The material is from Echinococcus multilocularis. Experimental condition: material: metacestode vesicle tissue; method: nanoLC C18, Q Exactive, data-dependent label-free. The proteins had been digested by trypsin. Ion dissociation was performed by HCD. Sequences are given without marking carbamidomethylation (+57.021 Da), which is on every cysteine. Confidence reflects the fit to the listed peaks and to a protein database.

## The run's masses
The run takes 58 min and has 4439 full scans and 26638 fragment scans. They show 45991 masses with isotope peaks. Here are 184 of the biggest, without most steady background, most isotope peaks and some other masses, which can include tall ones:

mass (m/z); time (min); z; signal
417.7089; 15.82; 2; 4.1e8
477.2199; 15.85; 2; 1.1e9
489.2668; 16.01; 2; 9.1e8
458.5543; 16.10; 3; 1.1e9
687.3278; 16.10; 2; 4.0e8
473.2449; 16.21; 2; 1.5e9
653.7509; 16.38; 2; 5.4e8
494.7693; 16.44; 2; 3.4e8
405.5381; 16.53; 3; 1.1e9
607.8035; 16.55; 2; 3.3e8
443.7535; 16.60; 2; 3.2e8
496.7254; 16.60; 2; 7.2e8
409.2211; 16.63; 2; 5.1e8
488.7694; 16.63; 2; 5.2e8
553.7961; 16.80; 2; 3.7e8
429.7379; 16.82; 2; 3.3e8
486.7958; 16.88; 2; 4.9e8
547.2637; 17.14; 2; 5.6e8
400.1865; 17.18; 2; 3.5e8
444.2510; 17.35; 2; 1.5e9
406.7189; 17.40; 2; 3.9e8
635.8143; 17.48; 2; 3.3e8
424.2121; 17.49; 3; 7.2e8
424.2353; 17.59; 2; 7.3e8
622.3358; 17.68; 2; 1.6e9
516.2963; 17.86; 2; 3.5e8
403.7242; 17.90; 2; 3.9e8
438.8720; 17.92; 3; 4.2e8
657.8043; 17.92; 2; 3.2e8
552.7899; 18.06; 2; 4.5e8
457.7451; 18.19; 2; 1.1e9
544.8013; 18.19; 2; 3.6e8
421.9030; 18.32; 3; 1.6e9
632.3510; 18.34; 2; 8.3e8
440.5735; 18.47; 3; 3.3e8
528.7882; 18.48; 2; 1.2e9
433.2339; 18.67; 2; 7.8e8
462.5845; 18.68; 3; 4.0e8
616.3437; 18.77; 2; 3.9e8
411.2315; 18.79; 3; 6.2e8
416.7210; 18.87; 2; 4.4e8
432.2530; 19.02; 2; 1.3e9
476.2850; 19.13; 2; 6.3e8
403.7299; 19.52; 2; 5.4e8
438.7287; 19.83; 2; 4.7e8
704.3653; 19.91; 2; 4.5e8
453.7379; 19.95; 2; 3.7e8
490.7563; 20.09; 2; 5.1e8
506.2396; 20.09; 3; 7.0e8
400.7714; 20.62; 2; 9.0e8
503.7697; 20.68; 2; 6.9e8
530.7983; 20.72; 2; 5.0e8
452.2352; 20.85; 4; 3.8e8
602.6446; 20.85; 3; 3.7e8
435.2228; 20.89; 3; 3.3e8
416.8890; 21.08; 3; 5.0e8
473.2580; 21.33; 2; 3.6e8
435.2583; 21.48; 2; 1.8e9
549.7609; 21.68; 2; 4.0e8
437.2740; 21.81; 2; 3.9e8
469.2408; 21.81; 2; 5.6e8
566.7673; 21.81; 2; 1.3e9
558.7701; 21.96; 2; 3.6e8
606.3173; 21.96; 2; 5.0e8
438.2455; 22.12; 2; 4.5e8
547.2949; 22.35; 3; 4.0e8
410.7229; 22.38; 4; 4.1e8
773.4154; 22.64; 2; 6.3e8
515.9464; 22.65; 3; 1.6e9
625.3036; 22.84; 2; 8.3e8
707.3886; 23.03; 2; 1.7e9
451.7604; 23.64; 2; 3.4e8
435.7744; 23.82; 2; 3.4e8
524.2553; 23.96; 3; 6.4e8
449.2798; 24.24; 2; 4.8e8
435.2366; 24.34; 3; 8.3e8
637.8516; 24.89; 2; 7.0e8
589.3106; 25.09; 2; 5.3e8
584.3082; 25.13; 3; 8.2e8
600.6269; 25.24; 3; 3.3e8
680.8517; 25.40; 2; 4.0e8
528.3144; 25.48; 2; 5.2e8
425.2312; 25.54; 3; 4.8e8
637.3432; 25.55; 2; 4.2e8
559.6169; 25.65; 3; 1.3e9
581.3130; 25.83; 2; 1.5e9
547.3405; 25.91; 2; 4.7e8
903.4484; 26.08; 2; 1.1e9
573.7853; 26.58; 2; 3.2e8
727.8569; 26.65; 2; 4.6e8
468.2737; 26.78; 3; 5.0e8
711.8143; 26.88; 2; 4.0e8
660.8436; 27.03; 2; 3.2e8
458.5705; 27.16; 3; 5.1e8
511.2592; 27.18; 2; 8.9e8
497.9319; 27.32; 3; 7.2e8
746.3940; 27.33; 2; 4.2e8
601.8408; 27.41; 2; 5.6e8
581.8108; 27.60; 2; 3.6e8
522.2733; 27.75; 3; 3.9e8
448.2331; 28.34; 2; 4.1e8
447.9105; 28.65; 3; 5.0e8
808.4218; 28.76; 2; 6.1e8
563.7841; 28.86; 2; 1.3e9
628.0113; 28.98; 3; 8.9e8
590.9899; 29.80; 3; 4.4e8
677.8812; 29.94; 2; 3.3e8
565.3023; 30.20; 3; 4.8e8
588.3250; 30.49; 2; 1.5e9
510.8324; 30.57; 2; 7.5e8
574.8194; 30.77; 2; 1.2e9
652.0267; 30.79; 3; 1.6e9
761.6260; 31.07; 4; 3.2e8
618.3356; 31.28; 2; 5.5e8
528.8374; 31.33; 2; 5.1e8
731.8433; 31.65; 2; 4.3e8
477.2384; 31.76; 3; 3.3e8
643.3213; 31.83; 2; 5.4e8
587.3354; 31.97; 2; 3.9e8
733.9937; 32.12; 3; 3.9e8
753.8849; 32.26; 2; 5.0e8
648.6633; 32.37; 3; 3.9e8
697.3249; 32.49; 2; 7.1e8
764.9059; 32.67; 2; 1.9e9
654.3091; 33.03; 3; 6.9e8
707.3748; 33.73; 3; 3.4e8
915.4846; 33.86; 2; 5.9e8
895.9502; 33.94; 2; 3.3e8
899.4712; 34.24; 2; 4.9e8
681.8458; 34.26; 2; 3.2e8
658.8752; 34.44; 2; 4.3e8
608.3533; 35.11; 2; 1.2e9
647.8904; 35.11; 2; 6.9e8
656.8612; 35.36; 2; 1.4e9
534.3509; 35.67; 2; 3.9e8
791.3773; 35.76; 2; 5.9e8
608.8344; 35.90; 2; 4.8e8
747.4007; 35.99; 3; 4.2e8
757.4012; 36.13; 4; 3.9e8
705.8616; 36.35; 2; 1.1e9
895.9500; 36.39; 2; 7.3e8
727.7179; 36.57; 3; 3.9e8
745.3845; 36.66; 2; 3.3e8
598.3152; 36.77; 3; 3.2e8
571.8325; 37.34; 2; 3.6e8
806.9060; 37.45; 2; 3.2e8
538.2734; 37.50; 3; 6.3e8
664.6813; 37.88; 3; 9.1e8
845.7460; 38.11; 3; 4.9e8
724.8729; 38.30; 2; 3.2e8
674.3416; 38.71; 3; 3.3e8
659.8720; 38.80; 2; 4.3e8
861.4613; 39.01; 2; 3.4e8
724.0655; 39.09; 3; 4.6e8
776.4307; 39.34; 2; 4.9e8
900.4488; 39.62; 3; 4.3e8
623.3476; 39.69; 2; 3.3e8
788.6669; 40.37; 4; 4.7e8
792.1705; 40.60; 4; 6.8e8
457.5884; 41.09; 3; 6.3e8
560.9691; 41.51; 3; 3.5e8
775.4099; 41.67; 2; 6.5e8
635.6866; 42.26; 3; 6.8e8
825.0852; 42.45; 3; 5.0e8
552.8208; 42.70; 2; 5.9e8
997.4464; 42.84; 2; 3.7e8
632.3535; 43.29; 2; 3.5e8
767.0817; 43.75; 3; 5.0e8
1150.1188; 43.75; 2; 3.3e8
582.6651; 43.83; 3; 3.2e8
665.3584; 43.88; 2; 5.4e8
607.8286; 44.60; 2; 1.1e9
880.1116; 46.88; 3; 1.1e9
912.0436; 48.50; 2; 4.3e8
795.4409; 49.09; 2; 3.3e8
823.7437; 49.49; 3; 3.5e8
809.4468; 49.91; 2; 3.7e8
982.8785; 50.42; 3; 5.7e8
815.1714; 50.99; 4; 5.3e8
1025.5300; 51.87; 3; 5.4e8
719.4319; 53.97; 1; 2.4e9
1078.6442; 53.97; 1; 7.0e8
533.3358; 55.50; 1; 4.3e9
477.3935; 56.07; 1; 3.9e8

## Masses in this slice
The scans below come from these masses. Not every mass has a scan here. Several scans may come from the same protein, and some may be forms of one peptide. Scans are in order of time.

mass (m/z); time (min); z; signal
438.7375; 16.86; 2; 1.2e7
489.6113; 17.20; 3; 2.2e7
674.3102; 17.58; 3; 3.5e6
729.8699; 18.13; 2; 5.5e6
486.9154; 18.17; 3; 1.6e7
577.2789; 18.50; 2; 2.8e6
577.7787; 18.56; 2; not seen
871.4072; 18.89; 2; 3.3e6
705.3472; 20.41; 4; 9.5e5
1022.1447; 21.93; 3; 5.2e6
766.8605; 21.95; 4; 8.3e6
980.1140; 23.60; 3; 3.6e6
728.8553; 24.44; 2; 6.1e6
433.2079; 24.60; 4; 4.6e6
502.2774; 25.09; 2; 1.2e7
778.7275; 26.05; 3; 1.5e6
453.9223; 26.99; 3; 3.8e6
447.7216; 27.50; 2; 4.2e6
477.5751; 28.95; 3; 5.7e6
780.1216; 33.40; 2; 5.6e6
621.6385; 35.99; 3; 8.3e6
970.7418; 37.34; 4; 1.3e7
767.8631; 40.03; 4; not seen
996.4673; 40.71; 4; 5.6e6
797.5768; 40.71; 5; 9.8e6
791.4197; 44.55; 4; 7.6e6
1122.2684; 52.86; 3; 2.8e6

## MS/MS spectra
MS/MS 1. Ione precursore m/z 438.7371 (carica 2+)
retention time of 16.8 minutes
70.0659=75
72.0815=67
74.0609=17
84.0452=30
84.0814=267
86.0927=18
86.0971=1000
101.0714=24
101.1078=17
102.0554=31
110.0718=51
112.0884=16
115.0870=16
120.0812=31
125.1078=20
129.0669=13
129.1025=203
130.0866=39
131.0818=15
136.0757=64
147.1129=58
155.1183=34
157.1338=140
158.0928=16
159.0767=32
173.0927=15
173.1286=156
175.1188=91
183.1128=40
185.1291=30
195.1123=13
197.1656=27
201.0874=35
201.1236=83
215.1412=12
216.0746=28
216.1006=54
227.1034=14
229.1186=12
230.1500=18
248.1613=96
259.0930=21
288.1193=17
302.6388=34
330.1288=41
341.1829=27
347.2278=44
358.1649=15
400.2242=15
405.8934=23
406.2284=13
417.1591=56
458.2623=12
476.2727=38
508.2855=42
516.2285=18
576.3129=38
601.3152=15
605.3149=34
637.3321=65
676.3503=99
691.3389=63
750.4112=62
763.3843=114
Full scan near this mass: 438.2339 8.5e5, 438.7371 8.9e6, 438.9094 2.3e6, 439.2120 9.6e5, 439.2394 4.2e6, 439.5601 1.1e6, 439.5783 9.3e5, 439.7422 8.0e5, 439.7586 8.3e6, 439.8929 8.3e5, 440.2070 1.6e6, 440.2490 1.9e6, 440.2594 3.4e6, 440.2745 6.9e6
Rank 1: LSAEEVTK
Reliability: 0.99
Alternative assignments: nothing close
Source protein: Adenosine deaminase (EmuJ_000536400, A0A068Y7C2)
Fragment assignments: immonium L/I (86.0971), immonium K-NH3 (84.0814), y1-H2O (129.1025), a2 (173.1286), y7 (763.3843), y6 (676.3503), y2 (248.1613), b2 (201.1236), immonium V (72.0815), y1 (147.1129), internal-SAEE (417.1591), y3 (347.2278), internal-AEE (330.1288), b2-H2O (183.1128), y1-NH3 (130.0866), y4 (476.2727), internal-AE (201.0874), y5 (605.3149), internal-SA (159.0767), immonium E (102.0554), immonium E-H2O (84.0452), internal-EE (259.0930), y2-H2O (230.1500), immonium T (74.0609), internal-SAE (288.1193), immonium K (101.1078), internal-AE-CO (173.0927), internal-SA-CO (131.0818), internal-EV (229.1186), y4-H2O (458.2623)

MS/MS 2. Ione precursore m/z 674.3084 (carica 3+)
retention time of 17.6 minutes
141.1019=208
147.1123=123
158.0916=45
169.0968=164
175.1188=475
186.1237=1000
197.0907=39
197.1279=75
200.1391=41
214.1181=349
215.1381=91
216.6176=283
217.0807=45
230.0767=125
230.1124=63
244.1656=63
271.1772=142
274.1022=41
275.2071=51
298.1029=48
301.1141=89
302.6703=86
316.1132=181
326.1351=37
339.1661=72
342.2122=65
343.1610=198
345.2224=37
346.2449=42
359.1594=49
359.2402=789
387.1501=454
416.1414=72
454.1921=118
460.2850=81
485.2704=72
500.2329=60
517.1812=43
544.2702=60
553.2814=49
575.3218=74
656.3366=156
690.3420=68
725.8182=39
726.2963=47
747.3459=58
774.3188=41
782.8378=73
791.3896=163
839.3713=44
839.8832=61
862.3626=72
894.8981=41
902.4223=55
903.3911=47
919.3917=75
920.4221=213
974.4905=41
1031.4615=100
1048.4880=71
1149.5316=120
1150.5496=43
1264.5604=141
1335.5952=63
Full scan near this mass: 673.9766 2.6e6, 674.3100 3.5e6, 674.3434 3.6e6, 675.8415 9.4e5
Rank 1: NVELNDADTQETDDNAKK via the M+1 peak
Reliability: 0.99
Alternative assignments: nothing close
Source protein: Oxalate:formate antiporter (A0A068Y8J1)
Fragment assignments: a2 (186.1237), b2 (214.1181), y8 (920.4221), b3 (343.1610), y7 (791.3896), y11 (1264.5604), internal-ND (230.0767), y1 (147.1123), y10 (1149.5316), y9-NH3 (1031.4615), internal-NDA (301.1141), y4 (460.2850), y5 (575.3218), y14++ (782.8378), internal-NDAD (416.1414), y9 (1048.4880), y6 (690.3420), y12 (1335.5952), internal-TQ (230.1124), y8-H2O (902.4223), y2 (275.2071), y8-NH3 (903.3911), internal-DT (217.0807), y15++ (839.3713), y3 (346.2449), internal-AK (200.1391), y16-H2O++ (894.8981), y14-NH3++ (774.3188), b2-NH3 (197.0907), y13++ (725.8182), b3-NH3 (326.1351)

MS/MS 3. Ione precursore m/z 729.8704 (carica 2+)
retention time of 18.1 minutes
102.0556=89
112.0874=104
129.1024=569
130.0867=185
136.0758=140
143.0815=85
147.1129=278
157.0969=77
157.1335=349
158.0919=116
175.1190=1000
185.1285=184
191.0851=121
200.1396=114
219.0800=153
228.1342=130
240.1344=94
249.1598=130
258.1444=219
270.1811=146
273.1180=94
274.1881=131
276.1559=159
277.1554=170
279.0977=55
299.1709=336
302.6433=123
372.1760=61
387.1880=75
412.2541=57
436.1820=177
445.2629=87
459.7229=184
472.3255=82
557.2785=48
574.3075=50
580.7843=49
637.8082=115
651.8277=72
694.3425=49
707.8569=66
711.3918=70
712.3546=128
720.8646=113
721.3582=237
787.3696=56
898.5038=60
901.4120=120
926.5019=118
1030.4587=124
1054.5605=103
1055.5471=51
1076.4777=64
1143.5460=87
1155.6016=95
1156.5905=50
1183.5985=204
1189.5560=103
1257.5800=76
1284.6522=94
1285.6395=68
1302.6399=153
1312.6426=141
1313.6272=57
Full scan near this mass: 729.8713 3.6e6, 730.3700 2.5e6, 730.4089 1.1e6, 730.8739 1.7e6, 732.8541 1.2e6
Rank 1: GVILEREEQEEK
Reliability: 0.90
Alternative assignments: nothing close
Source protein: Expressed conserved protein (EmuJ_000154700, A0A087VZR9)
Fragment assignments: a2 (129.1024), y1 (147.1129), precursor-NH3++ (721.3582), y2-H2O (258.1444), b10 (1183.5985), y1-NH3 (130.0867), y2 (276.1559), y10 (1302.6399), b3 (270.1811), b11 (1312.6426), b8 (926.5019), precursor-H2O++ (720.8646), immonium R-NH3 (112.0874), b9 (1054.5605), y9 (1189.5560), a10 (1155.6016), y10-H2O (1284.6522), immonium E (102.0556), b2 (157.0969), y3-H2O (387.1880), y10++ (651.8277), y10-NH3 (1285.6395), y8 (1076.4777), a8 (898.5038)

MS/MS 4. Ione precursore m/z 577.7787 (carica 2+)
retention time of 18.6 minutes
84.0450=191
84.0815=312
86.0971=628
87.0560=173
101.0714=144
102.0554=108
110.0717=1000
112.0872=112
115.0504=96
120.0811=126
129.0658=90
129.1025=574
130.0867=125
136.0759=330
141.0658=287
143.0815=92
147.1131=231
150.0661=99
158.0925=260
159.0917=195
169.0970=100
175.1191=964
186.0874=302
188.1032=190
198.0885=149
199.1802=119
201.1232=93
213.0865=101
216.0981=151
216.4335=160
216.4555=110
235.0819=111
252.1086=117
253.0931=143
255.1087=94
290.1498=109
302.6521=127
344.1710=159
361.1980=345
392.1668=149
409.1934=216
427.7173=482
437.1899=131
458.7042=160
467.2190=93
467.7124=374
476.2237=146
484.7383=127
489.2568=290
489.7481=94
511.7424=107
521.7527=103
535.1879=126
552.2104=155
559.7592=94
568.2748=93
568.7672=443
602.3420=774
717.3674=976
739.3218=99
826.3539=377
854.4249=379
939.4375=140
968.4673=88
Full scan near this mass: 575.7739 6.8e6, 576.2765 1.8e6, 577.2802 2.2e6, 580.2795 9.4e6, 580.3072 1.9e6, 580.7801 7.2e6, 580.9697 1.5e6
Rank 1: GGANHDLQWR via the M+1 peak
Reliability: 0.99
Alternative assignments: nothing close
Source protein: Adenosine deaminase (EmuJ_000536400, A0A068Y7C2)
Fragment assignments: immonium H (110.0717), y5 (717.3674), y1 (175.1191), y4 (602.3420), immonium L/I (86.0971), y6++ (427.7173), precursor-NH3++ (568.7672), y6 (854.4249), y2 (361.1980), b3 (186.0874), y3 (489.2568), a3 (158.0925), a5 (409.1934), immonium W (159.0917), immonium Q-NH3 (84.0450), a2 (87.0560), y2-NH3 (344.1710), b6 (552.2104), y7-NH3++ (476.2237), immonium Q (101.0714), internal-HD (253.0931), b5 (437.1899), y7++ (484.7383), b6-NH3 (535.1879), internal-NH (252.1086), immonium R-NH3 (112.0872), y8-NH3++ (511.7424), b2 (115.0504), precursor-H2O++ (568.2748), internal-GA (129.0658), y7 (968.4673)

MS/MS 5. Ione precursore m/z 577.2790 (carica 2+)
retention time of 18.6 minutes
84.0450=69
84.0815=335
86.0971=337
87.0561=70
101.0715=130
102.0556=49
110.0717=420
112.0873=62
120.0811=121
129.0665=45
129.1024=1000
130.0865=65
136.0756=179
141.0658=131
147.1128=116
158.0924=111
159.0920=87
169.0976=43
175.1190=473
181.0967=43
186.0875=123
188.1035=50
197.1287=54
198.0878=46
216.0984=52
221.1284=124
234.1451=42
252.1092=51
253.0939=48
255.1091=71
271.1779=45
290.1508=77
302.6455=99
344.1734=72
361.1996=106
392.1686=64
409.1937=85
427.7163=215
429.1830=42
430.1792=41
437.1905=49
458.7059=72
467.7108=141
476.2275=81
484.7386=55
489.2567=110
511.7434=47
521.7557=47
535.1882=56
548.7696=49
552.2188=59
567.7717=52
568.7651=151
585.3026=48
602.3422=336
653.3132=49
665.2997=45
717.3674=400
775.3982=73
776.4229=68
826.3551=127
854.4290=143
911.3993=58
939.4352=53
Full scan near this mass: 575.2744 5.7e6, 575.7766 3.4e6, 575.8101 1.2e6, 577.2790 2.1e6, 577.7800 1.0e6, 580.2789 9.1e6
Rank 1: GGANHDLQWR
Reliability: 0.99
Alternative assignments: nothing close
Source protein: Adenosine deaminase (EmuJ_000536400, A0A068Y7C2)
Fragment assignments: y1 (175.1190), immonium H (110.0717), y5 (717.3674), immonium L/I (86.0971), y4 (602.3422), y6++ (427.7163), precursor-NH3++ (568.7651), y6 (854.4290), immonium Q (101.0715), b3 (186.0875), a3 (158.0924), y3 (489.2567), y2 (361.1996), immonium W (159.0920), a5 (409.1937), y7-NH3++ (476.2275), y2-NH3 (344.1734), a2 (87.0561), immonium Q-NH3 (84.0450), immonium R-NH3 (112.0873), b6 (552.2188), b6-NH3 (535.1882), y7++ (484.7386), internal-NH (252.1092), b5 (437.1905), y9++ (548.7696), internal-HD (253.0939), y8-NH3++ (511.7434), internal-GA (129.0665), b7 (665.2997)

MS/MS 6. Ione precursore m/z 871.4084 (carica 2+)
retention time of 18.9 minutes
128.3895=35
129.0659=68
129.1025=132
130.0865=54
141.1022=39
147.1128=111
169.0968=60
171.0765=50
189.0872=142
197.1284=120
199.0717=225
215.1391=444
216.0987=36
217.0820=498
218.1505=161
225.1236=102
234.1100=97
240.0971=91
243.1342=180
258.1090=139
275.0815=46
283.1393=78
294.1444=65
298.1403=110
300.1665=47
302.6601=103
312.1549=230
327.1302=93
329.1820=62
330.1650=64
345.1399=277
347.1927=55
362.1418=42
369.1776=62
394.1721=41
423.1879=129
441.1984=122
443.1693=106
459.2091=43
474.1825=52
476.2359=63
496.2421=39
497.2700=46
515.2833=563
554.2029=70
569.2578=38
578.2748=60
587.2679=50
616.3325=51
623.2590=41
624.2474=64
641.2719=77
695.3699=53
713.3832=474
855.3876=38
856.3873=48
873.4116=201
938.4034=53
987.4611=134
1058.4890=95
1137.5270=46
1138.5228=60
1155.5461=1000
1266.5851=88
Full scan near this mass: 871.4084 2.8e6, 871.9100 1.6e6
Rank 1: EISEQPANCPTPAEAK
Reliability: 0.99
Alternative assignments: nothing close
Source protein: Expressed conserved protein (EmuJ_000154700, A0A087VZR9)
Fragment assignments: y11 (1155.5461), y5 (515.2833), internal-SE (217.0820), y7 (713.3832), a2 (215.1391), internal-SEQ (345.1399), b3-H2O (312.1549), internal-SE-H2O (199.0717), y8 (873.4116), b2 (243.1342), y2 (218.1505), internal-SE-CO (189.0872), internal-EQ (258.1090), y9 (987.4611), y1-H2O (129.1025), b4-H2O (441.1984), y1 (147.1128), internal-PAE (298.1403), internal-PANC (443.1693), b2-H2O (225.1236), y10 (1058.4890), internal-SEQ-H2O (327.1302), internal-EQ-H2O (240.0971), y12-NH3 (1266.5851), internal-PAN (283.1393), internal-PANCPT (641.2719), b3 (330.1650), internal-PAEA (369.1776), y3-H2O (329.1820), y11-NH3 (1138.5228), y11++ (578.2748), internal-PA (169.0968), y3 (347.1927), y1-NH3 (130.0865), y7-H2O (695.3699), y6 (616.3325), b5 (587.2679), y8-NH3 (856.3873), y11-H2O (1137.5270), y5-H2O (497.2700), internal-NC (275.0815), b4 (459.2091), internal-PA-CO (141.1022), internal-PTPAE (496.2421), b5-H2O (569.2578)

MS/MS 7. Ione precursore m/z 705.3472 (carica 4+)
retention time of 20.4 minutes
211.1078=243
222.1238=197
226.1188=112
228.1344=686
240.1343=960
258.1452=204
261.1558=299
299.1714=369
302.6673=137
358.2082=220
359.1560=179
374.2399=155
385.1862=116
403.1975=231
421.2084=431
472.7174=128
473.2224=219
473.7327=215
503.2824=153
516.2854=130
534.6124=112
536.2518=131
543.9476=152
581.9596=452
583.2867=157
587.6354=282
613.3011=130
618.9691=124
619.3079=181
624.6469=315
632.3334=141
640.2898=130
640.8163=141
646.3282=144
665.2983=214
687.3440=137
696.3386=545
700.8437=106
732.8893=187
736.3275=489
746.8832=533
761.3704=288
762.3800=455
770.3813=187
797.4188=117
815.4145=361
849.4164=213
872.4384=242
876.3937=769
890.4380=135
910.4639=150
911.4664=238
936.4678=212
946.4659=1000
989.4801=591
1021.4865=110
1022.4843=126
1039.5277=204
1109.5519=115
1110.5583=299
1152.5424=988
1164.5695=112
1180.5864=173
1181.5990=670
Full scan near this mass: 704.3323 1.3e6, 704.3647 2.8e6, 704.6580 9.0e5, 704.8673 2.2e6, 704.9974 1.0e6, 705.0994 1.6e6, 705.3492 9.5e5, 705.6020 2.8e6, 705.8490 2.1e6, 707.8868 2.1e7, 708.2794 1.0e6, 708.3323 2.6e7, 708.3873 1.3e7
Rank 1: SKRPDADNANRPGLHNQPLAEEMTR via the M+1 peak
Reliability: 0.70
Alternative assignments: SKRPDADNANRPGLHNQ(+0.98)PLAEEMTR, probability 0.15
The 1 Da shift has two readings: isotope or deamidation.
Source protein: Expressed conserved protein (EmuJ_000154700, A0A087VZR9)
Fragment assignments, assuming the first: y8 (946.4659), b14++ (746.8832), y6 (736.3275), b16+++ (581.9596), b15++ (815.4145), b17+++ (624.6469), b16++ (872.4384), y8++ (473.7327), y5 (665.2983), y7 (849.4164), b17++ (936.4678), b7 (770.3813), b15+++ (543.9476), y4 (536.2518), b11++ (613.3011), precursor-NH3++++ (700.8437)

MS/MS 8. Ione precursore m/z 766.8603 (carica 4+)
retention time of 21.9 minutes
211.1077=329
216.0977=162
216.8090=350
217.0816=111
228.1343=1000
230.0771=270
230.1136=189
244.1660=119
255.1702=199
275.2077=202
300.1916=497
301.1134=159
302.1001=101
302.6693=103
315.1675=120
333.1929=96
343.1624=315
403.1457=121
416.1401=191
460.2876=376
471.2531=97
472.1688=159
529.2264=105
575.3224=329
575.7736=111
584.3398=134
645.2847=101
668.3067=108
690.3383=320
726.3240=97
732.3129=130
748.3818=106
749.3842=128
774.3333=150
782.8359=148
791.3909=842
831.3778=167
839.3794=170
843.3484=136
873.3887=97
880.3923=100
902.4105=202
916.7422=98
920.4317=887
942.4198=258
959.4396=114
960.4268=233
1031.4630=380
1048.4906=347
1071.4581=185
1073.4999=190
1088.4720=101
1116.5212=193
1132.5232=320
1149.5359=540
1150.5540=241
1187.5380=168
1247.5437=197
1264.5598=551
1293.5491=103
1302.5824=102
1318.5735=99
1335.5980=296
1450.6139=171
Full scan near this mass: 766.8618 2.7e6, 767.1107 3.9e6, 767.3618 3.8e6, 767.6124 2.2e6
Rank 1: SLVQSGDTEKNVELNDADTQETDDNAKK
Reliability: 0.99
Alternative assignments: nothing close
Source protein: Oxalate:formate antiporter (A0A068Y8J1)
Fragment assignments: internal-VQ (228.1343), y8 (920.4317), y7 (791.3909), y11 (1264.5598), y10 (1149.5359), b3 (300.1916), y9-NH3 (1031.4630), y4 (460.2876), y9 (1048.4906), y5 (575.3224), y6 (690.3383), y10-NH3 (1132.5232), internal-NVE (343.1624), y12 (1335.5980), internal-ND (230.0771), y2 (275.2077), y8-H2O (902.4105), y11-NH3 (1247.5437), internal-NDAD (416.1401), internal-TQ (230.1136), y13 (1450.6139), y15++ (839.3794), internal-QS (216.0977), internal-NDA (301.1134), y14-NH3++ (774.3333), y14++ (782.8359), internal-GDTE (403.1457), internal-VQS (315.1675), internal-DT (217.0816), y12++ (668.3067), internal-DAD (302.1001), y12-NH3 (1318.5735), internal-EKNV (471.2531)

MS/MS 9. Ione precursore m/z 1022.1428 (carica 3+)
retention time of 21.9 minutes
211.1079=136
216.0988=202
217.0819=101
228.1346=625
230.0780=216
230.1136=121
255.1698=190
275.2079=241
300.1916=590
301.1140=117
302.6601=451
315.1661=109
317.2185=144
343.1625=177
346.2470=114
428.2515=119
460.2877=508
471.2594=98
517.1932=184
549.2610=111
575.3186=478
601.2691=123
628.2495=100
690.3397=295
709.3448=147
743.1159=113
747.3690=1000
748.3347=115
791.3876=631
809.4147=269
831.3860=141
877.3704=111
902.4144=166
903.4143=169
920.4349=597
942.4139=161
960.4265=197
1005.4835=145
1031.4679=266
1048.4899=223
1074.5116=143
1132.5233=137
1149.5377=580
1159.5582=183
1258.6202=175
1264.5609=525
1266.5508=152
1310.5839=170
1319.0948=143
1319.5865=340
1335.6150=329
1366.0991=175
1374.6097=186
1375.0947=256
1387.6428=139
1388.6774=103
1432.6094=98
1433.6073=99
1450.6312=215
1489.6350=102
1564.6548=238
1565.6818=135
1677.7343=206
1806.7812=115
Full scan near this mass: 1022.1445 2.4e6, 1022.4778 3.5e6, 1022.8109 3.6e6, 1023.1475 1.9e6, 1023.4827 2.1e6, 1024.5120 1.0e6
The same neutral mass as scan 8, at another charge and at about the same time. Shared peaks include that scan's y6, y7, y8, y9, y10, y11, y12 and y13.
Rank 1: SLVQSGDTEKNVELNDADTQETDDNAKK
Reliability: 0.99
Alternative assignments: nothing close
Source protein: Oxalate:formate antiporter (A0A068Y8J1)
Fragment assignments: y7 (791.3876), internal-VQ (228.1346), y8 (920.4349), b3 (300.1916), y10 (1149.5377), y11 (1264.5609), y4 (460.2877), y5 (575.3186), y24++ isotope (1319.5865), y12 (1335.6150), y6 (690.3397), y9-NH3 (1031.4679), y2 (275.2079), y14 (1564.6548), y9 (1048.4899), internal-ND (230.0780), y13 (1450.6312), y15 (1677.7343), internal-QS (216.0988), y25-NH3++ (1374.6097), b11 (1159.5582), internal-NVE (343.1625), b12 (1258.6202), y24-NH3++ (1310.5839), y8-NH3 (903.4143), y8-H2O (902.4144), y23-H2O++ (1266.5508), y24++ (1319.0948), y19++ (1074.5116), b13 (1387.6428), y10-NH3 (1132.5233), internal-TQ (230.1136), b4 (428.2515), internal-NDA (301.1140), y16 (1806.7812), y3 (346.2470), internal-VQS (315.1661), internal-DT (217.0819), y13-NH3 (1433.6073), internal-EKNV (471.2594), y13-H2O (1432.6094)

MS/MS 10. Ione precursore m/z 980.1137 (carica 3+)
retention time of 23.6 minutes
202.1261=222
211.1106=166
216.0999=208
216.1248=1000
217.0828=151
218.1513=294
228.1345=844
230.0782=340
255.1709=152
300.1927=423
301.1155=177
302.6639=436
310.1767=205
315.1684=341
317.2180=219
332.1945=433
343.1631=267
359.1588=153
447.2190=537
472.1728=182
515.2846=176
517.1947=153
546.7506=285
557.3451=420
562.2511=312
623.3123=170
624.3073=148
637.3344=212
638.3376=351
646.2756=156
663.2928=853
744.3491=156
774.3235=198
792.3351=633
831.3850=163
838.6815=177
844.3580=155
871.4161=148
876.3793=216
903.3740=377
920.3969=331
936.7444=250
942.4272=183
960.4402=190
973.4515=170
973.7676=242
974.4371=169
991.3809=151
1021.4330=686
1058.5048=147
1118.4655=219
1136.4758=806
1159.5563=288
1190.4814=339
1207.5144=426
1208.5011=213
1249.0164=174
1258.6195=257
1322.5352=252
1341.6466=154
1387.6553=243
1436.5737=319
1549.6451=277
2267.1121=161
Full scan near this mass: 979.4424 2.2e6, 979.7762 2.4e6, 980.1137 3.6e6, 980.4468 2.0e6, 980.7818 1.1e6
Rank 1: SLVQSGDTEKNVELNDADTQETDDNAK via the M+2 peak
Reliability: 0.99
Alternative assignments: nothing close
Source protein: Oxalate:formate antiporter (A0A068Y8J1)
Fragment assignments: y6 (663.2928), internal-VQ (228.1345), y10 (1136.4758), y9 (1021.4330), y7 (792.3351), y4 (447.2190), y3 (332.1945), y11 (1207.5144), b3 (300.1927), y8-NH3 (903.3740), y3-NH3 (315.1684), internal-ND (230.0782), y11-NH3 (1190.4814), y8 (920.3969), y13 (1436.5737), y5 (562.2511), y2 (218.1513), b11 (1159.5563), y14 (1549.6451), internal-NVE (343.1631), b12 (1258.6195), y12 (1322.5352), b13 (1387.6553), precursor-NH3+++ (973.7676), y10-H2O (1118.4655), internal-QS (216.0999), y7-H2O (774.3235), internal-NDA (301.1155), b5 (515.2846), precursor-H2O+++ (973.4515), y6-NH3 (646.2756), internal-TQE (359.1588), internal-DT (217.0828)

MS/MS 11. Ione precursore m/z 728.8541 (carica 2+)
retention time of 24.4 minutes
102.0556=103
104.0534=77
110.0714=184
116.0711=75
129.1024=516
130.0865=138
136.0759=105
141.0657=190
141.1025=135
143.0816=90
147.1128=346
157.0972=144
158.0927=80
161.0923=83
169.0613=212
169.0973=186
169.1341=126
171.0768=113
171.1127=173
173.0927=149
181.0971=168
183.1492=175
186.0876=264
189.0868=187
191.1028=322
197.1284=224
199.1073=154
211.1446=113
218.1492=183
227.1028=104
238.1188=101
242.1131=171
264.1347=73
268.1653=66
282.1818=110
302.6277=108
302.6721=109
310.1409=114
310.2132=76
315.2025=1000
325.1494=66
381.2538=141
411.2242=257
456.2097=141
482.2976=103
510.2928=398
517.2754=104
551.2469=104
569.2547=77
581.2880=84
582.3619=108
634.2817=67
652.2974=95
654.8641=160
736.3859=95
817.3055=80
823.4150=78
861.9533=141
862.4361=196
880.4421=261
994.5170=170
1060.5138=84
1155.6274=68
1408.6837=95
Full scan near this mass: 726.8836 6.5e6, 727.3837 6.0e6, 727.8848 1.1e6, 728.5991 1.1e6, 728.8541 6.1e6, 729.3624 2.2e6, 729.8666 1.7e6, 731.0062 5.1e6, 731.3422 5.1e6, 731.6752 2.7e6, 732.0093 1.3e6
Rank 1: VPIAEPESGPTTSTA
Reliability: 0.90
Alternative assignments: nothing close
Source protein: Oxalate:formate antiporter (A0A068Y8J1)
Fragment assignments: b5 (510.2928), y2 (191.1028), b9 (880.4421), internal-PIAE (411.2242), b2 (197.1284), b9-H2O (862.4361), internal-SGP (242.1131), y2-H2O (173.0927), b4 (381.2538), a2 (169.1341), internal-PIA (282.1818), a5 (482.2976), immonium E (102.0556), b7 (736.3859), b8 (823.4150), internal-PESGPT (569.2547), b3 (310.2132)

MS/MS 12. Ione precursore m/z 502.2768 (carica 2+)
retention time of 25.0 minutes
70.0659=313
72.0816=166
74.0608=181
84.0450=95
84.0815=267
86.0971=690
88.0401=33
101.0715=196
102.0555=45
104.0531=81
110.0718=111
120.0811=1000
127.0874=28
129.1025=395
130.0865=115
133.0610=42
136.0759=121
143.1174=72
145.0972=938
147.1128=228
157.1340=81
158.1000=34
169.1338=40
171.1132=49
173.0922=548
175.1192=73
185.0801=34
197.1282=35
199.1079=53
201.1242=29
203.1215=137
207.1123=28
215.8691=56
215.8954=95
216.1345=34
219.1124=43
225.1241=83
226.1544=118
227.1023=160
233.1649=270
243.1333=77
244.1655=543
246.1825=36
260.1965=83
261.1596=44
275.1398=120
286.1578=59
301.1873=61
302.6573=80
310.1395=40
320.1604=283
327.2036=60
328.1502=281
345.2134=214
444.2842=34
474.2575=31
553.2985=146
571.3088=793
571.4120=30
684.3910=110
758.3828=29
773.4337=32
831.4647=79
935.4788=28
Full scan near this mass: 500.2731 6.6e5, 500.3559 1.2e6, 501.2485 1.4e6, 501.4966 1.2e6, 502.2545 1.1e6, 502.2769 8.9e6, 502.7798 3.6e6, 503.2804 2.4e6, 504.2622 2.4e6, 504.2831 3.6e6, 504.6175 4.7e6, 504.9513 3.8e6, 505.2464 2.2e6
Rank 1: TAFIPETPK
Reliability: 0.99
Alternative assignments: nothing close
Source protein: Expressed conserved protein (EmuJ_000154700, A0A087VZR9)
Fragment assignments: immonium F (120.0811), a2 (145.0972), y5 (571.3088), immonium L/I (86.0971), b2 (173.0922), y2 (244.1655), y1-H2O (129.1025), immonium P (70.0659), b3 (320.1604), internal-PET (328.1502), internal-FI-CO (233.1649), immonium K-NH3 (84.0815), y1 (147.1128), y3 (345.2134), a1 (74.0608), internal-PE (227.1023), y5-H2O (553.2985), y2-H2O (226.1544), y1-NH3 (130.0865), y6 (684.3910), immonium E-H2O (84.0450), y7 (831.4647), y3-H2O (327.2036), y5++ (286.1578), internal-TP (199.1079), internal-TP-CO (171.1132), immonium E (102.0555), internal-FI (261.1596), internal-AF (219.1124), internal-PET-H2O (310.1395), y4 (474.2575)

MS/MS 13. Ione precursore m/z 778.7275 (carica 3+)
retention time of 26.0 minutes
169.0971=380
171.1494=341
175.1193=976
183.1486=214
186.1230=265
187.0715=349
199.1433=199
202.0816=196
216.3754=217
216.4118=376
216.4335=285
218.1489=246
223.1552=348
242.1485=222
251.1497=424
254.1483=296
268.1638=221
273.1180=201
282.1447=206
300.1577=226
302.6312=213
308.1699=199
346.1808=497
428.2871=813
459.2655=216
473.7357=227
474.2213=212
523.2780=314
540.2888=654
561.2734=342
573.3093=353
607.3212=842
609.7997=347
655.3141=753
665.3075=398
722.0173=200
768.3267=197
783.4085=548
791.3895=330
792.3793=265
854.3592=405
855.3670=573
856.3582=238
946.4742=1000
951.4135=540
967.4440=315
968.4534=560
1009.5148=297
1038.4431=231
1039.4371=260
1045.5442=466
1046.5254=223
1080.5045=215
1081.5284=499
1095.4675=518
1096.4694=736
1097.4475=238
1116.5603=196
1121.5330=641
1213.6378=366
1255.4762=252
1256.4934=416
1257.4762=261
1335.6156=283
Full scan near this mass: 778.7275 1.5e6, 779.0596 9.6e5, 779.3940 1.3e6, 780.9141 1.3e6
Rank 1: IGHGYHILDDPAVYKDVHER
Reliability: 0.99
Alternative assignments: nothing close
Source protein: Adenosine deaminase (EmuJ_000536400, A0A068Y7C2)
Fragment assignments: y7 (946.4742), y1 (175.1193), y10++ (607.3212), y5 (655.3141), y4 (540.2888), b10 (1121.5330), y6 (783.4085), y8 (1045.5442), b6 (665.3075), y10 (1213.6378), b11++ (609.7997), b10++ (561.2734), y8++ (523.2780), y7++ (473.7357), internal-PAV (268.1638), b3 (308.1699), y9 (1116.5603)

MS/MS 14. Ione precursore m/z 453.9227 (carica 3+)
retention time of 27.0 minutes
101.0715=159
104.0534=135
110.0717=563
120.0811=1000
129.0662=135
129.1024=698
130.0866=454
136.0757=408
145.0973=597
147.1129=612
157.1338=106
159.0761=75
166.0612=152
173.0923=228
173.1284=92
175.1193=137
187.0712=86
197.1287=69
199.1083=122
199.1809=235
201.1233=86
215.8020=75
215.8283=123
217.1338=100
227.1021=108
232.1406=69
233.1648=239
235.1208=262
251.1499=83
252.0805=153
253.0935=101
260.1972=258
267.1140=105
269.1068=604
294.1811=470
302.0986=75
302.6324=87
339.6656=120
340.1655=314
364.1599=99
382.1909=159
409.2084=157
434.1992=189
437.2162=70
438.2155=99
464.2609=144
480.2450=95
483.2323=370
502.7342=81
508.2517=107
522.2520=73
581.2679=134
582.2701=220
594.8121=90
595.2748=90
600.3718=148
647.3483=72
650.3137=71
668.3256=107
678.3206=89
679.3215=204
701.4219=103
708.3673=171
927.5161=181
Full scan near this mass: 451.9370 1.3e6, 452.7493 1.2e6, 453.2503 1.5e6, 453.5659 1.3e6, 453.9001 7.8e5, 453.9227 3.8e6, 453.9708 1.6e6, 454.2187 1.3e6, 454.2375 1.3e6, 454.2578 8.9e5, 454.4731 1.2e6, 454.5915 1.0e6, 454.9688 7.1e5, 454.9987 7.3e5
Compared with scan 12, the neutral mass is about 356.21 Da heavier. The peaks in common include that scan's b2 and y1. Shifted by that mass, divided by the ion's charge: scan 12's y2 to 600.3718 (y5 here), y3 to 701.4219 (y6 here), y5 to 927.5161 (y8 here), y5++ to 464.2609 (y8++ here).
Rank 1: TAFIPETPKDLK
Reliability: 0.99
Alternative assignments: nothing close
Source protein: Expressed conserved protein (EmuJ_000154700, A0A087VZR9)
Fragment assignments: immonium F (120.0811), y1-H2O (129.1024), y1 (147.1129), a2 (145.0973), y1-NH3 (130.0866), y2 (260.1972), b2 (173.0923), y8 (927.5161), y5 (600.3718), y8++ (464.2609), internal-PETPKD (668.3256), y6 (701.4219)

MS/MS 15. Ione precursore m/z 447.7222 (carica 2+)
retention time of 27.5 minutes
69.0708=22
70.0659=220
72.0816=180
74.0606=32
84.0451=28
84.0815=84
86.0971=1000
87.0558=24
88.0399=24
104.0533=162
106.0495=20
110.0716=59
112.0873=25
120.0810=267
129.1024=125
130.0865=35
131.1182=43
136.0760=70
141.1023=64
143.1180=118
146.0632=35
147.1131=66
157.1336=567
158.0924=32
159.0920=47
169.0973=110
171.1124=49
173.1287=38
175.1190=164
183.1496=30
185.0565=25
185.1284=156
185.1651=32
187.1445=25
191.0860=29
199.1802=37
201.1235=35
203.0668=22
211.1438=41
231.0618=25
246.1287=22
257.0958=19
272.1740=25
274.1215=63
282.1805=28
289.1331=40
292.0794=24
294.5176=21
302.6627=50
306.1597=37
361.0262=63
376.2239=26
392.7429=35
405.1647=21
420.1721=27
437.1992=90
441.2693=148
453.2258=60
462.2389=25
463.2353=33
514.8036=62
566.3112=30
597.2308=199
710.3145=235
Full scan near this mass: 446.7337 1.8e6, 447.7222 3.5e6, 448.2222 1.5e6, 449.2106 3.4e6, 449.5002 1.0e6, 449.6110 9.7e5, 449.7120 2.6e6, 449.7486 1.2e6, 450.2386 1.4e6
Rank 1: AILCMMR
Reliability: 0.99
Alternative assignments: nothing close
Source protein: Adenosine deaminase (EmuJ_000536400, A0A068Y7C2)
Fragment assignments: immonium L/I (86.0971), a2 (157.1336), y5 (710.3145), y4 (597.2308), y1 (175.1190), immonium M (104.0533), b2 (185.1284), y3 (437.1992), internal-LC (274.1215), y2-NH3 (289.1331), y2 (306.1597), y1-NH3 (158.0924), y3-NH3 (420.1721), immonium R-NH3 (112.0873), internal-CM (292.0794), internal-LC-CO (246.1287), internal-LCM (405.1647)

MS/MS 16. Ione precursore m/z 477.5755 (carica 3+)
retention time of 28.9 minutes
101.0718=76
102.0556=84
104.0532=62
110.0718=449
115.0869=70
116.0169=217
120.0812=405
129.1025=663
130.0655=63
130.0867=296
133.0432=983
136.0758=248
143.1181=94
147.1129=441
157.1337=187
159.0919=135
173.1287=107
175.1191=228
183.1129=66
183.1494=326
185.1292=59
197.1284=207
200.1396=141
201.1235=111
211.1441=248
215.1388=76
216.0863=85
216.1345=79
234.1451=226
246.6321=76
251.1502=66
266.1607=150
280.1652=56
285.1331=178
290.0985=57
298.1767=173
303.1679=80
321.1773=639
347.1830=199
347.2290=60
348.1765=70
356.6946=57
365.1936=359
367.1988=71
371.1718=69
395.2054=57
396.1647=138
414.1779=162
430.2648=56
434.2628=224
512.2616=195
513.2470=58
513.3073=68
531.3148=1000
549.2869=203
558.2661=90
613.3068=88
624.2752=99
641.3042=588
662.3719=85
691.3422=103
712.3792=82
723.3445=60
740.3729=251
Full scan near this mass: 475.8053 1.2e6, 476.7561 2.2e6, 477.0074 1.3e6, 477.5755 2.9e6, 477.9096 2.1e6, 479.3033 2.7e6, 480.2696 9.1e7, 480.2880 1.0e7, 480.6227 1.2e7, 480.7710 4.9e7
Rank 1: NIHFEVCPLSSK
Reliability: 0.99
Alternative assignments: nothing close
Source protein: Adenosine deaminase (EmuJ_000536400, A0A068Y7C2)
Fragment assignments: y5 (531.3148), immonium C(cam) (133.0432), y1-H2O (129.1025), y3 (321.1773), b5 (641.3042), immonium H (110.0718), y1 (147.1129), immonium F (120.0812), b3 (365.1936), internal-PL-CO (183.1494), y1-NH3 (130.0867), b6 (740.3729), internal-PL (211.1441), y2 (234.1451), y4 (434.2628), b3-H2O (347.1830), b4 (512.2616), internal-HF (285.1331), internal-PLS (298.1767), internal-HFE (414.1779), y5++ (266.1607), a2 (200.1396), internal-HFE-H2O (396.1647), internal-LS (201.1235), internal-LS-CO (173.1287), y6 (691.3422), b5-NH3 (624.2752), a5 (613.3068), immonium E (102.0556), a6 (712.3792), y3-H2O (303.1679), y2-H2O (216.1345), y5-H2O (513.3073), internal-IH (251.1502), internal-LS-H2O (183.1129), b6-NH3 (723.3445), internal-HFEV (513.2470), internal-PLS-H2O (280.1652)

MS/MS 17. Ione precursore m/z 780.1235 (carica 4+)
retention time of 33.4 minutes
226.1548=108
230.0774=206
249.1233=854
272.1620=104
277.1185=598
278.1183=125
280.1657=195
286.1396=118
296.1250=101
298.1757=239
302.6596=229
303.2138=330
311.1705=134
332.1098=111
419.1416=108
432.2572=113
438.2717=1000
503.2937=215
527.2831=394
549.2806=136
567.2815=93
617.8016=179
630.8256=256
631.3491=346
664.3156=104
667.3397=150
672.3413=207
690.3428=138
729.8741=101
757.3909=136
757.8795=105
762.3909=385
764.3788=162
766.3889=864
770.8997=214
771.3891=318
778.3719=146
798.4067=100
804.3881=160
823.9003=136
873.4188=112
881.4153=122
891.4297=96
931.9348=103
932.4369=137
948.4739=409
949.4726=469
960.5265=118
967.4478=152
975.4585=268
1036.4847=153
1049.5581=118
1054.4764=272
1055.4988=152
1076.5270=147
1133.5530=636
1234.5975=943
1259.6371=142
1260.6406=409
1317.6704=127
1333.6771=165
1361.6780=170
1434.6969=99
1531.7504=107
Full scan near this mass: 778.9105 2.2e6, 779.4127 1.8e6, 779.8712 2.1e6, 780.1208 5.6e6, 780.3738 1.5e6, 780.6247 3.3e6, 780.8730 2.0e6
Rank 1: FEADKVNYSISTDDPTVTGQWMQAEKR via the M+1 peak
Reliability: 0.99
Alternative assignments: nothing close
Source protein: Adenosine deaminase (EmuJ_000536400, A0A068Y7C2)
Fragment assignments: y10 (1234.5975), y13++ (766.3889), a2 (249.1233), y9 (1133.5530), b2 (277.1185), y7 isotope (949.4726), y7 (948.4739), y6 (762.3909), y5 (631.3491), y2 (303.2138), b9 (1054.4764), y17++ (975.4585), internal-PTV (298.1757), y4 (503.2937), b6-H2O (672.3413), internal-PTV-H2O (280.1657), y10++ (617.8016), y11 (1333.6771), b7 (804.3881), b9-H2O (1036.4847), b8 (967.4478), y11++ (667.3397), y8 (1076.5270), b6 (690.3428), y16++ isotope (932.4369), y14++ (823.9003), y13-H2O++ (757.3909), y15++ (881.4153), y3 (432.2572), internal-TDD (332.1098), internal-STDD (419.1416), y13 (1531.7504), y13-NH3++ (757.8795), y16++ (931.9348), y12 (1434.6969), y9++ (567.2815)

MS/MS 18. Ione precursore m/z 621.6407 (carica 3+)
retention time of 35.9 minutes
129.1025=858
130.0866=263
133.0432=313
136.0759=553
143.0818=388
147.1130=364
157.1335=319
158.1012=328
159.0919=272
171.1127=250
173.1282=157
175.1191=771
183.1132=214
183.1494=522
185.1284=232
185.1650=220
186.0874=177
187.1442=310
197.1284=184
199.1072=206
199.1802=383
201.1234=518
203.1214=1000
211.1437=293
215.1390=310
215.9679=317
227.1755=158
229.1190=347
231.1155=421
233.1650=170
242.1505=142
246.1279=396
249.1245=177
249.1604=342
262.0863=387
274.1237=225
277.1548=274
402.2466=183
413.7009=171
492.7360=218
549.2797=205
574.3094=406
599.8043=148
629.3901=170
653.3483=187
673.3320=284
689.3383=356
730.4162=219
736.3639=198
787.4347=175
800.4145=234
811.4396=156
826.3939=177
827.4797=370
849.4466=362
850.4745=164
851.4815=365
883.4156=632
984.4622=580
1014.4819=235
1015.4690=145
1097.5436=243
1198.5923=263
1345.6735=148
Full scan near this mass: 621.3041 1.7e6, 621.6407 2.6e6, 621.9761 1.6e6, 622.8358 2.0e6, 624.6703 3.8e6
Rank 1: unassigned

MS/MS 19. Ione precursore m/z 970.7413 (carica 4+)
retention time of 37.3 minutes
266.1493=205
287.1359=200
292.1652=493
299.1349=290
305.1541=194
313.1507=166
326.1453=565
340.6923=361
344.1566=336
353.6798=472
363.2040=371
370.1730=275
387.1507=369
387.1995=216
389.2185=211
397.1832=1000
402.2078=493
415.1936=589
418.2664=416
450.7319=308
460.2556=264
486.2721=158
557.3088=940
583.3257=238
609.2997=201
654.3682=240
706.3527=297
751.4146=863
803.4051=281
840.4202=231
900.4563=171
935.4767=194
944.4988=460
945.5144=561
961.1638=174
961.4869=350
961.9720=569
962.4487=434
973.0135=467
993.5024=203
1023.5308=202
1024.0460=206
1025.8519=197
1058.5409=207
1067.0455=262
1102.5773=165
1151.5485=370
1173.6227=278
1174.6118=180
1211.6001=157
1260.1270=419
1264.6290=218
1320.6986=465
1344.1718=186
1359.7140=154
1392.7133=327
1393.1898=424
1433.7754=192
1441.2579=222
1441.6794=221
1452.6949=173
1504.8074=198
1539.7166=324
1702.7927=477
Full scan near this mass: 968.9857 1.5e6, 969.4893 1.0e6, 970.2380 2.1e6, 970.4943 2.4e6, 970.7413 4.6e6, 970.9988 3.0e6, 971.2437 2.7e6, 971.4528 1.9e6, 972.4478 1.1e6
Rank 1: none found

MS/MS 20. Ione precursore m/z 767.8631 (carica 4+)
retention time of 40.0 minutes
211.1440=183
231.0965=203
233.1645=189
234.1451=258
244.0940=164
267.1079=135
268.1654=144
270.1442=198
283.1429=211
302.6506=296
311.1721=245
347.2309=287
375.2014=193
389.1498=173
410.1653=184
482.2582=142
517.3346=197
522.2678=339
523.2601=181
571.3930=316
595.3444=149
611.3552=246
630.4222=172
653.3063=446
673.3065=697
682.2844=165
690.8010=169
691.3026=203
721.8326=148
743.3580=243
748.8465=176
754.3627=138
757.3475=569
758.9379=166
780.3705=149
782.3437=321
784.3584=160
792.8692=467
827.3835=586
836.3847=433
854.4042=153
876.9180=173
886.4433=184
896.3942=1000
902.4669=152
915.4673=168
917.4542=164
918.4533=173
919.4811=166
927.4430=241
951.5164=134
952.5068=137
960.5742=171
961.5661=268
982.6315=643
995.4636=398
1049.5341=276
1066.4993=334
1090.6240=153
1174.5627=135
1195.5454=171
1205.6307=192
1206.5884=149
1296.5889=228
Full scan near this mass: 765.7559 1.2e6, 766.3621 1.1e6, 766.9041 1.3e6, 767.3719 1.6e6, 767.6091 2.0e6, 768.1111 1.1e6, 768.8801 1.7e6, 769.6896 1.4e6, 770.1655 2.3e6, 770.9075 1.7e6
Rank 1: AGGLHCIAHAGENGPAASVTEAVNEMFAER via the M+2 peak
Reliability: 0.99
Alternative assignments: nothing close
Source protein: Adenosine deaminase (EmuJ_000536400, A0A068Y7C2)
Fragment assignments: y7 (896.3942), b14++ (673.3065), b18-H2O++ (827.3835), b16++ (757.3475), b17++ (792.8692), y5 (653.3063), b18++ (836.3847), y8 (995.4636), y4 (522.2678), y9 (1066.4993), y6 (782.3437), b20-H2O++ (927.4430), y11 (1296.5889), internal-TE (231.0965), y3 (375.2014), b11++ (523.2601), b16-NH3++ (748.8465), b9 isotope (918.4533), b19-H2O++ (876.9180), y10 (1195.5454), b9 (917.4542), internal-EN (244.0940), b17-NH3++ (784.3584), b8 (780.3705), b15++ (721.8326)

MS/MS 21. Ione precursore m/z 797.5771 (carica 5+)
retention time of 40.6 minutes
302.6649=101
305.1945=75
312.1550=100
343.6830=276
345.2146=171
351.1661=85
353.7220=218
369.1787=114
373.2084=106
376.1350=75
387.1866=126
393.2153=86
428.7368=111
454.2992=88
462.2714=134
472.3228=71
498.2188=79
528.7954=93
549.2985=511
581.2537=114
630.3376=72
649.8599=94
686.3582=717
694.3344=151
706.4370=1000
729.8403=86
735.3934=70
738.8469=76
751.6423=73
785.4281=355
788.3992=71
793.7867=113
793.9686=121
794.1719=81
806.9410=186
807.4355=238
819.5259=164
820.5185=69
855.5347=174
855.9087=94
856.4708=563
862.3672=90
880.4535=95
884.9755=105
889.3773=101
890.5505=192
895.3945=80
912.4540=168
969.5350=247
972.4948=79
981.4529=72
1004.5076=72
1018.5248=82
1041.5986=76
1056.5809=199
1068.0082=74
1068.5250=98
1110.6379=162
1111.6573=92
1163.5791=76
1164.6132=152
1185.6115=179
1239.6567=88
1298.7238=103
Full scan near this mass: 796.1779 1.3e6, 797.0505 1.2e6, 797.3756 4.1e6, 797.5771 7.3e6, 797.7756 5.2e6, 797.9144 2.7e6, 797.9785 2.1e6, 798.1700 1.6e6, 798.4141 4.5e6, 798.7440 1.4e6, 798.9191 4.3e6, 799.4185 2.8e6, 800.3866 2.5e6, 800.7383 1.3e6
Rank 1: EKEEEEDDEEEKEMPLSHGVTNVLESIAVHSSSIR via the M+2 peak
Reliability: 0.90
Alternative assignments: nothing close
Source protein: Expressed conserved protein (EmuJ_000154700, A0A087VZR9)
Fragment assignments: y6 (686.3582), y8 (856.4708), y5 (549.2985), y7 (785.4281), y6++ (343.6830), y9 (969.5350), y15++ isotope (807.4355), y10 (1056.5809), y15++ (806.9410), y11 (1185.6115), y4 (462.2714), b3 (387.1866), b3-H2O (369.1787), y8++ (428.7368), y17++ (884.9755), y12 (1298.7238), y12++ (649.8599), y10++ (528.7954), b22+++ (862.3672), y7++ (393.2153), b23+++ (895.3945), b4-H2O (498.2188)

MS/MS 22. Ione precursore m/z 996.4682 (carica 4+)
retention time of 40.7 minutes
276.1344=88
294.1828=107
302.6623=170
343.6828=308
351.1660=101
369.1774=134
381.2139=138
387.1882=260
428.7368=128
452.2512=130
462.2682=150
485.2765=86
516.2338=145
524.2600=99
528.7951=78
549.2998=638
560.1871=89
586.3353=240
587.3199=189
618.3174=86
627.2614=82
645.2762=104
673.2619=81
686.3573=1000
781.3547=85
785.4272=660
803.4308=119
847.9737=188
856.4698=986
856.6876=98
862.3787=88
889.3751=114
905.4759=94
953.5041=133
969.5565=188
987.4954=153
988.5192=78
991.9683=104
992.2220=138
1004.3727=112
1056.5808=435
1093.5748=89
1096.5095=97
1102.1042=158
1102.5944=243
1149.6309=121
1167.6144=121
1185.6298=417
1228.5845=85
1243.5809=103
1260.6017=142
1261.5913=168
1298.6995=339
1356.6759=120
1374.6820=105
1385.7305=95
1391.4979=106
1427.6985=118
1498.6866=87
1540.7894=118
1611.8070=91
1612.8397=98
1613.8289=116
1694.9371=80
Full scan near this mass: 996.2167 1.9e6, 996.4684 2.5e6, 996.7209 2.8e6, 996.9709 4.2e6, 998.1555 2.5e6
Rank 1: EKEEEEDDEEEKEMPLSHGVTNVLESIAVHSSSIR via the M+1 peak
Reliability: 0.95
Alternative assignments: nothing close
Source protein: Expressed conserved protein (EmuJ_000154700, A0A087VZR9)
Fragment assignments: y6 (686.3573), y8 (856.4698), y7 (785.4272), y5 (549.2998), y10 (1056.5808), y11 (1185.6298), y12 (1298.6995), y6++ (343.6828), b3 (387.1882), y16-NH3++ (847.9737), y9 (969.5565), y21++ (1102.1042), y4 (462.2682), b4 (516.2338), precursor-NH3++++ isotope (992.2220), b3-H2O (369.1774), y18++ (953.5041), y8++ (428.7368), y22++ (1167.6144), b8 (1004.3727), b11 (1391.4979), b5 (645.2762), precursor-NH3++++ (991.9683), y15 (1612.8397), y21-NH3++ (1093.5748), b22+++ (862.3787), y9++ (485.2765), b5-H2O (627.2614), y16-NH3 (1694.9371), y19-NH3++ (988.5192), y10++ (528.7951)

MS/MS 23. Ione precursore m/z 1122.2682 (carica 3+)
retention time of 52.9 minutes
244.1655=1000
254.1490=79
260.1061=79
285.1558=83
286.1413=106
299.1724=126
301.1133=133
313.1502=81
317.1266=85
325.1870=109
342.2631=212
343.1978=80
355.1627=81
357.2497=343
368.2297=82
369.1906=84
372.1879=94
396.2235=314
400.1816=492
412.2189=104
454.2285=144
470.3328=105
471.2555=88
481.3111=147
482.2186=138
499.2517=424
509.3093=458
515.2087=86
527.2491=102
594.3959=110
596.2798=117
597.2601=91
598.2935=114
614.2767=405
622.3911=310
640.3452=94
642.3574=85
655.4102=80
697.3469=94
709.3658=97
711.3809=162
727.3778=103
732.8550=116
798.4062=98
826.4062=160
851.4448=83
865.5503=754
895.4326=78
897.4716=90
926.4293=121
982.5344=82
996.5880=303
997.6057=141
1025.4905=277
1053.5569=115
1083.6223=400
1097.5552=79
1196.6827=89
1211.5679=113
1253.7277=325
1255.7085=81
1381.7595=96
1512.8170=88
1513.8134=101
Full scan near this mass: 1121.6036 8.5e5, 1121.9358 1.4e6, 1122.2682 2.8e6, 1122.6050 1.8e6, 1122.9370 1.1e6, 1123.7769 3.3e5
Rank 1: VDANVDPGSAVWISAIALAMQGISMPLGGAILPK via the M+2 peak
Reliability: 0.85
Alternative assignments: nothing close
Source protein: Oxalate:formate antiporter (A0A068Y8J1)
Fragment assignments: y2 (244.1655), y9 (865.5503), b4 (400.1816), internal-PLGGAI (509.3093), b5 (499.2517), b6 (614.2767), y11 (1083.6223), y3 (357.2497), y13 (1253.7277), internal-PLGGA (396.2235), y10 (996.5880), b11 (1025.4905), b5-NH3 (482.2186), internal-DAN (301.1133), internal-QGI (299.1724), b10 (926.4293), internal-PGSAVW (598.2935), b12 (1211.5679), internal-PLGG (325.1870), b3 (286.1413), y4 (470.3328), internal-PGSAV (412.2189), y15 isotope (1513.8134), a4 (372.1879), a5 (471.2555), y15 (1512.8170), internal-MQG (317.1266), internal-ANV (285.1558), internal-PGSA (313.1502), y7 (655.4102), internal-SAIA (343.1978), internal-MQ (260.1061)

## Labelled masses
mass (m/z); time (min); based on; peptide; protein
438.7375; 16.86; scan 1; LSAEEVTK; Adenosine deaminase (A0A068Y7C2)
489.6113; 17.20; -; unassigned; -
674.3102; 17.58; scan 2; NVELNDADTQETDDNAKK via the M+1 peak; Oxalate:formate antiporter (A0A068Y8J1)
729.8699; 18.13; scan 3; GVILEREEQEEK; Expressed conserved protein (A0A087VZR9)
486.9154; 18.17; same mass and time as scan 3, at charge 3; GVILEREEQEEK; Expressed conserved protein (A0A087VZR9)
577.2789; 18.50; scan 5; GGANHDLQWR; Adenosine deaminase (A0A068Y7C2)
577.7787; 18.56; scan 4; GGANHDLQWR via the M+1 peak; Adenosine deaminase (A0A068Y7C2)
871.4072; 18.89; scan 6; EISEQPANCPTPAEAK; Expressed conserved protein (A0A087VZR9)
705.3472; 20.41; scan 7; SKRPDADNANRPGLHNQPLAEEMTR via the M+1 peak (uncertain); Expressed conserved protein (A0A087VZR9)
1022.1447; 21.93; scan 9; SLVQSGDTEKNVELNDADTQETDDNAKK; Oxalate:formate antiporter (A0A068Y8J1)
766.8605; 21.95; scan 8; SLVQSGDTEKNVELNDADTQETDDNAKK; Oxalate:formate antiporter (A0A068Y8J1)
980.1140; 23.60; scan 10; SLVQSGDTEKNVELNDADTQETDDNAK via the M+2 peak; Oxalate:formate antiporter (A0A068Y8J1)
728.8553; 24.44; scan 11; VPIAEPESGPTTSTA; Oxalate:formate antiporter (A0A068Y8J1)
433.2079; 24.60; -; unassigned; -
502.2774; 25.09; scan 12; TAFIPETPK; Expressed conserved protein (A0A087VZR9)
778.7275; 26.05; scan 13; IGHGYHILDDPAVYKDVHER; Adenosine deaminase (A0A068Y7C2)
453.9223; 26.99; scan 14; TAFIPETPKDLK; Expressed conserved protein (A0A087VZR9)
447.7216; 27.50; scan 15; AILCMMR; Adenosine deaminase (A0A068Y7C2)
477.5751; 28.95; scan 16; NIHFEVCPLSSK; Adenosine deaminase (A0A068Y7C2)
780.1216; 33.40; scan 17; FEADKVNYSISTDDPTVTGQWMQAEKR via the M+1 peak; Adenosine deaminase (A0A068Y7C2)
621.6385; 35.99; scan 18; unassigned; -
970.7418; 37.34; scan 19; unassigned; -
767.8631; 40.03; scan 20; AGGLHCIAHAGENGPAASVTEAVNEMFAER via the M+2 peak; Adenosine deaminase (A0A068Y7C2)
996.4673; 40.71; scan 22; EKEEEEDDEEEKEMPLSHGVTNVLESIAVHSSSIR via the M+1 peak; Expressed conserved protein (A0A087VZR9)
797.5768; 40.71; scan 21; EKEEEEDDEEEKEMPLSHGVTNVLESIAVHSSSIR via the M+2 peak; Expressed conserved protein (A0A087VZR9)
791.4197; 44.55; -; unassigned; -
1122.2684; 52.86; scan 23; VDANVDPGSAVWISAIALAMQGISMPLGGAILPK via the M+2 peak; Oxalate:formate antiporter (A0A068Y8J1)

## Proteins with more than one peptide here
- Scans 1, 4, 5, 13, 15, 16, 17 and 20: 7 peptides of Adenosine deaminase (EmuJ_000536400, A0A068Y7C2). These scans cover residues 111-118, 127-143, 194-255 and 272-298 of its 342 residues.
- Scans 2, 8, 9, 10, 11 and 23: 5 peptides of Oxalate:formate antiporter (A0A068Y8J1). These scans cover residues 8-41, 200-227 and 477-491 of its 491 residues.
- Scans 3, 6, 7, 12, 14, 21 and 22: 6 peptides of Expressed conserved protein (EmuJ_000154700, A0A087VZR9). These scans cover residues 37-61, 90-105, 128-139, 157-168 and 228-262 of its 340 residues.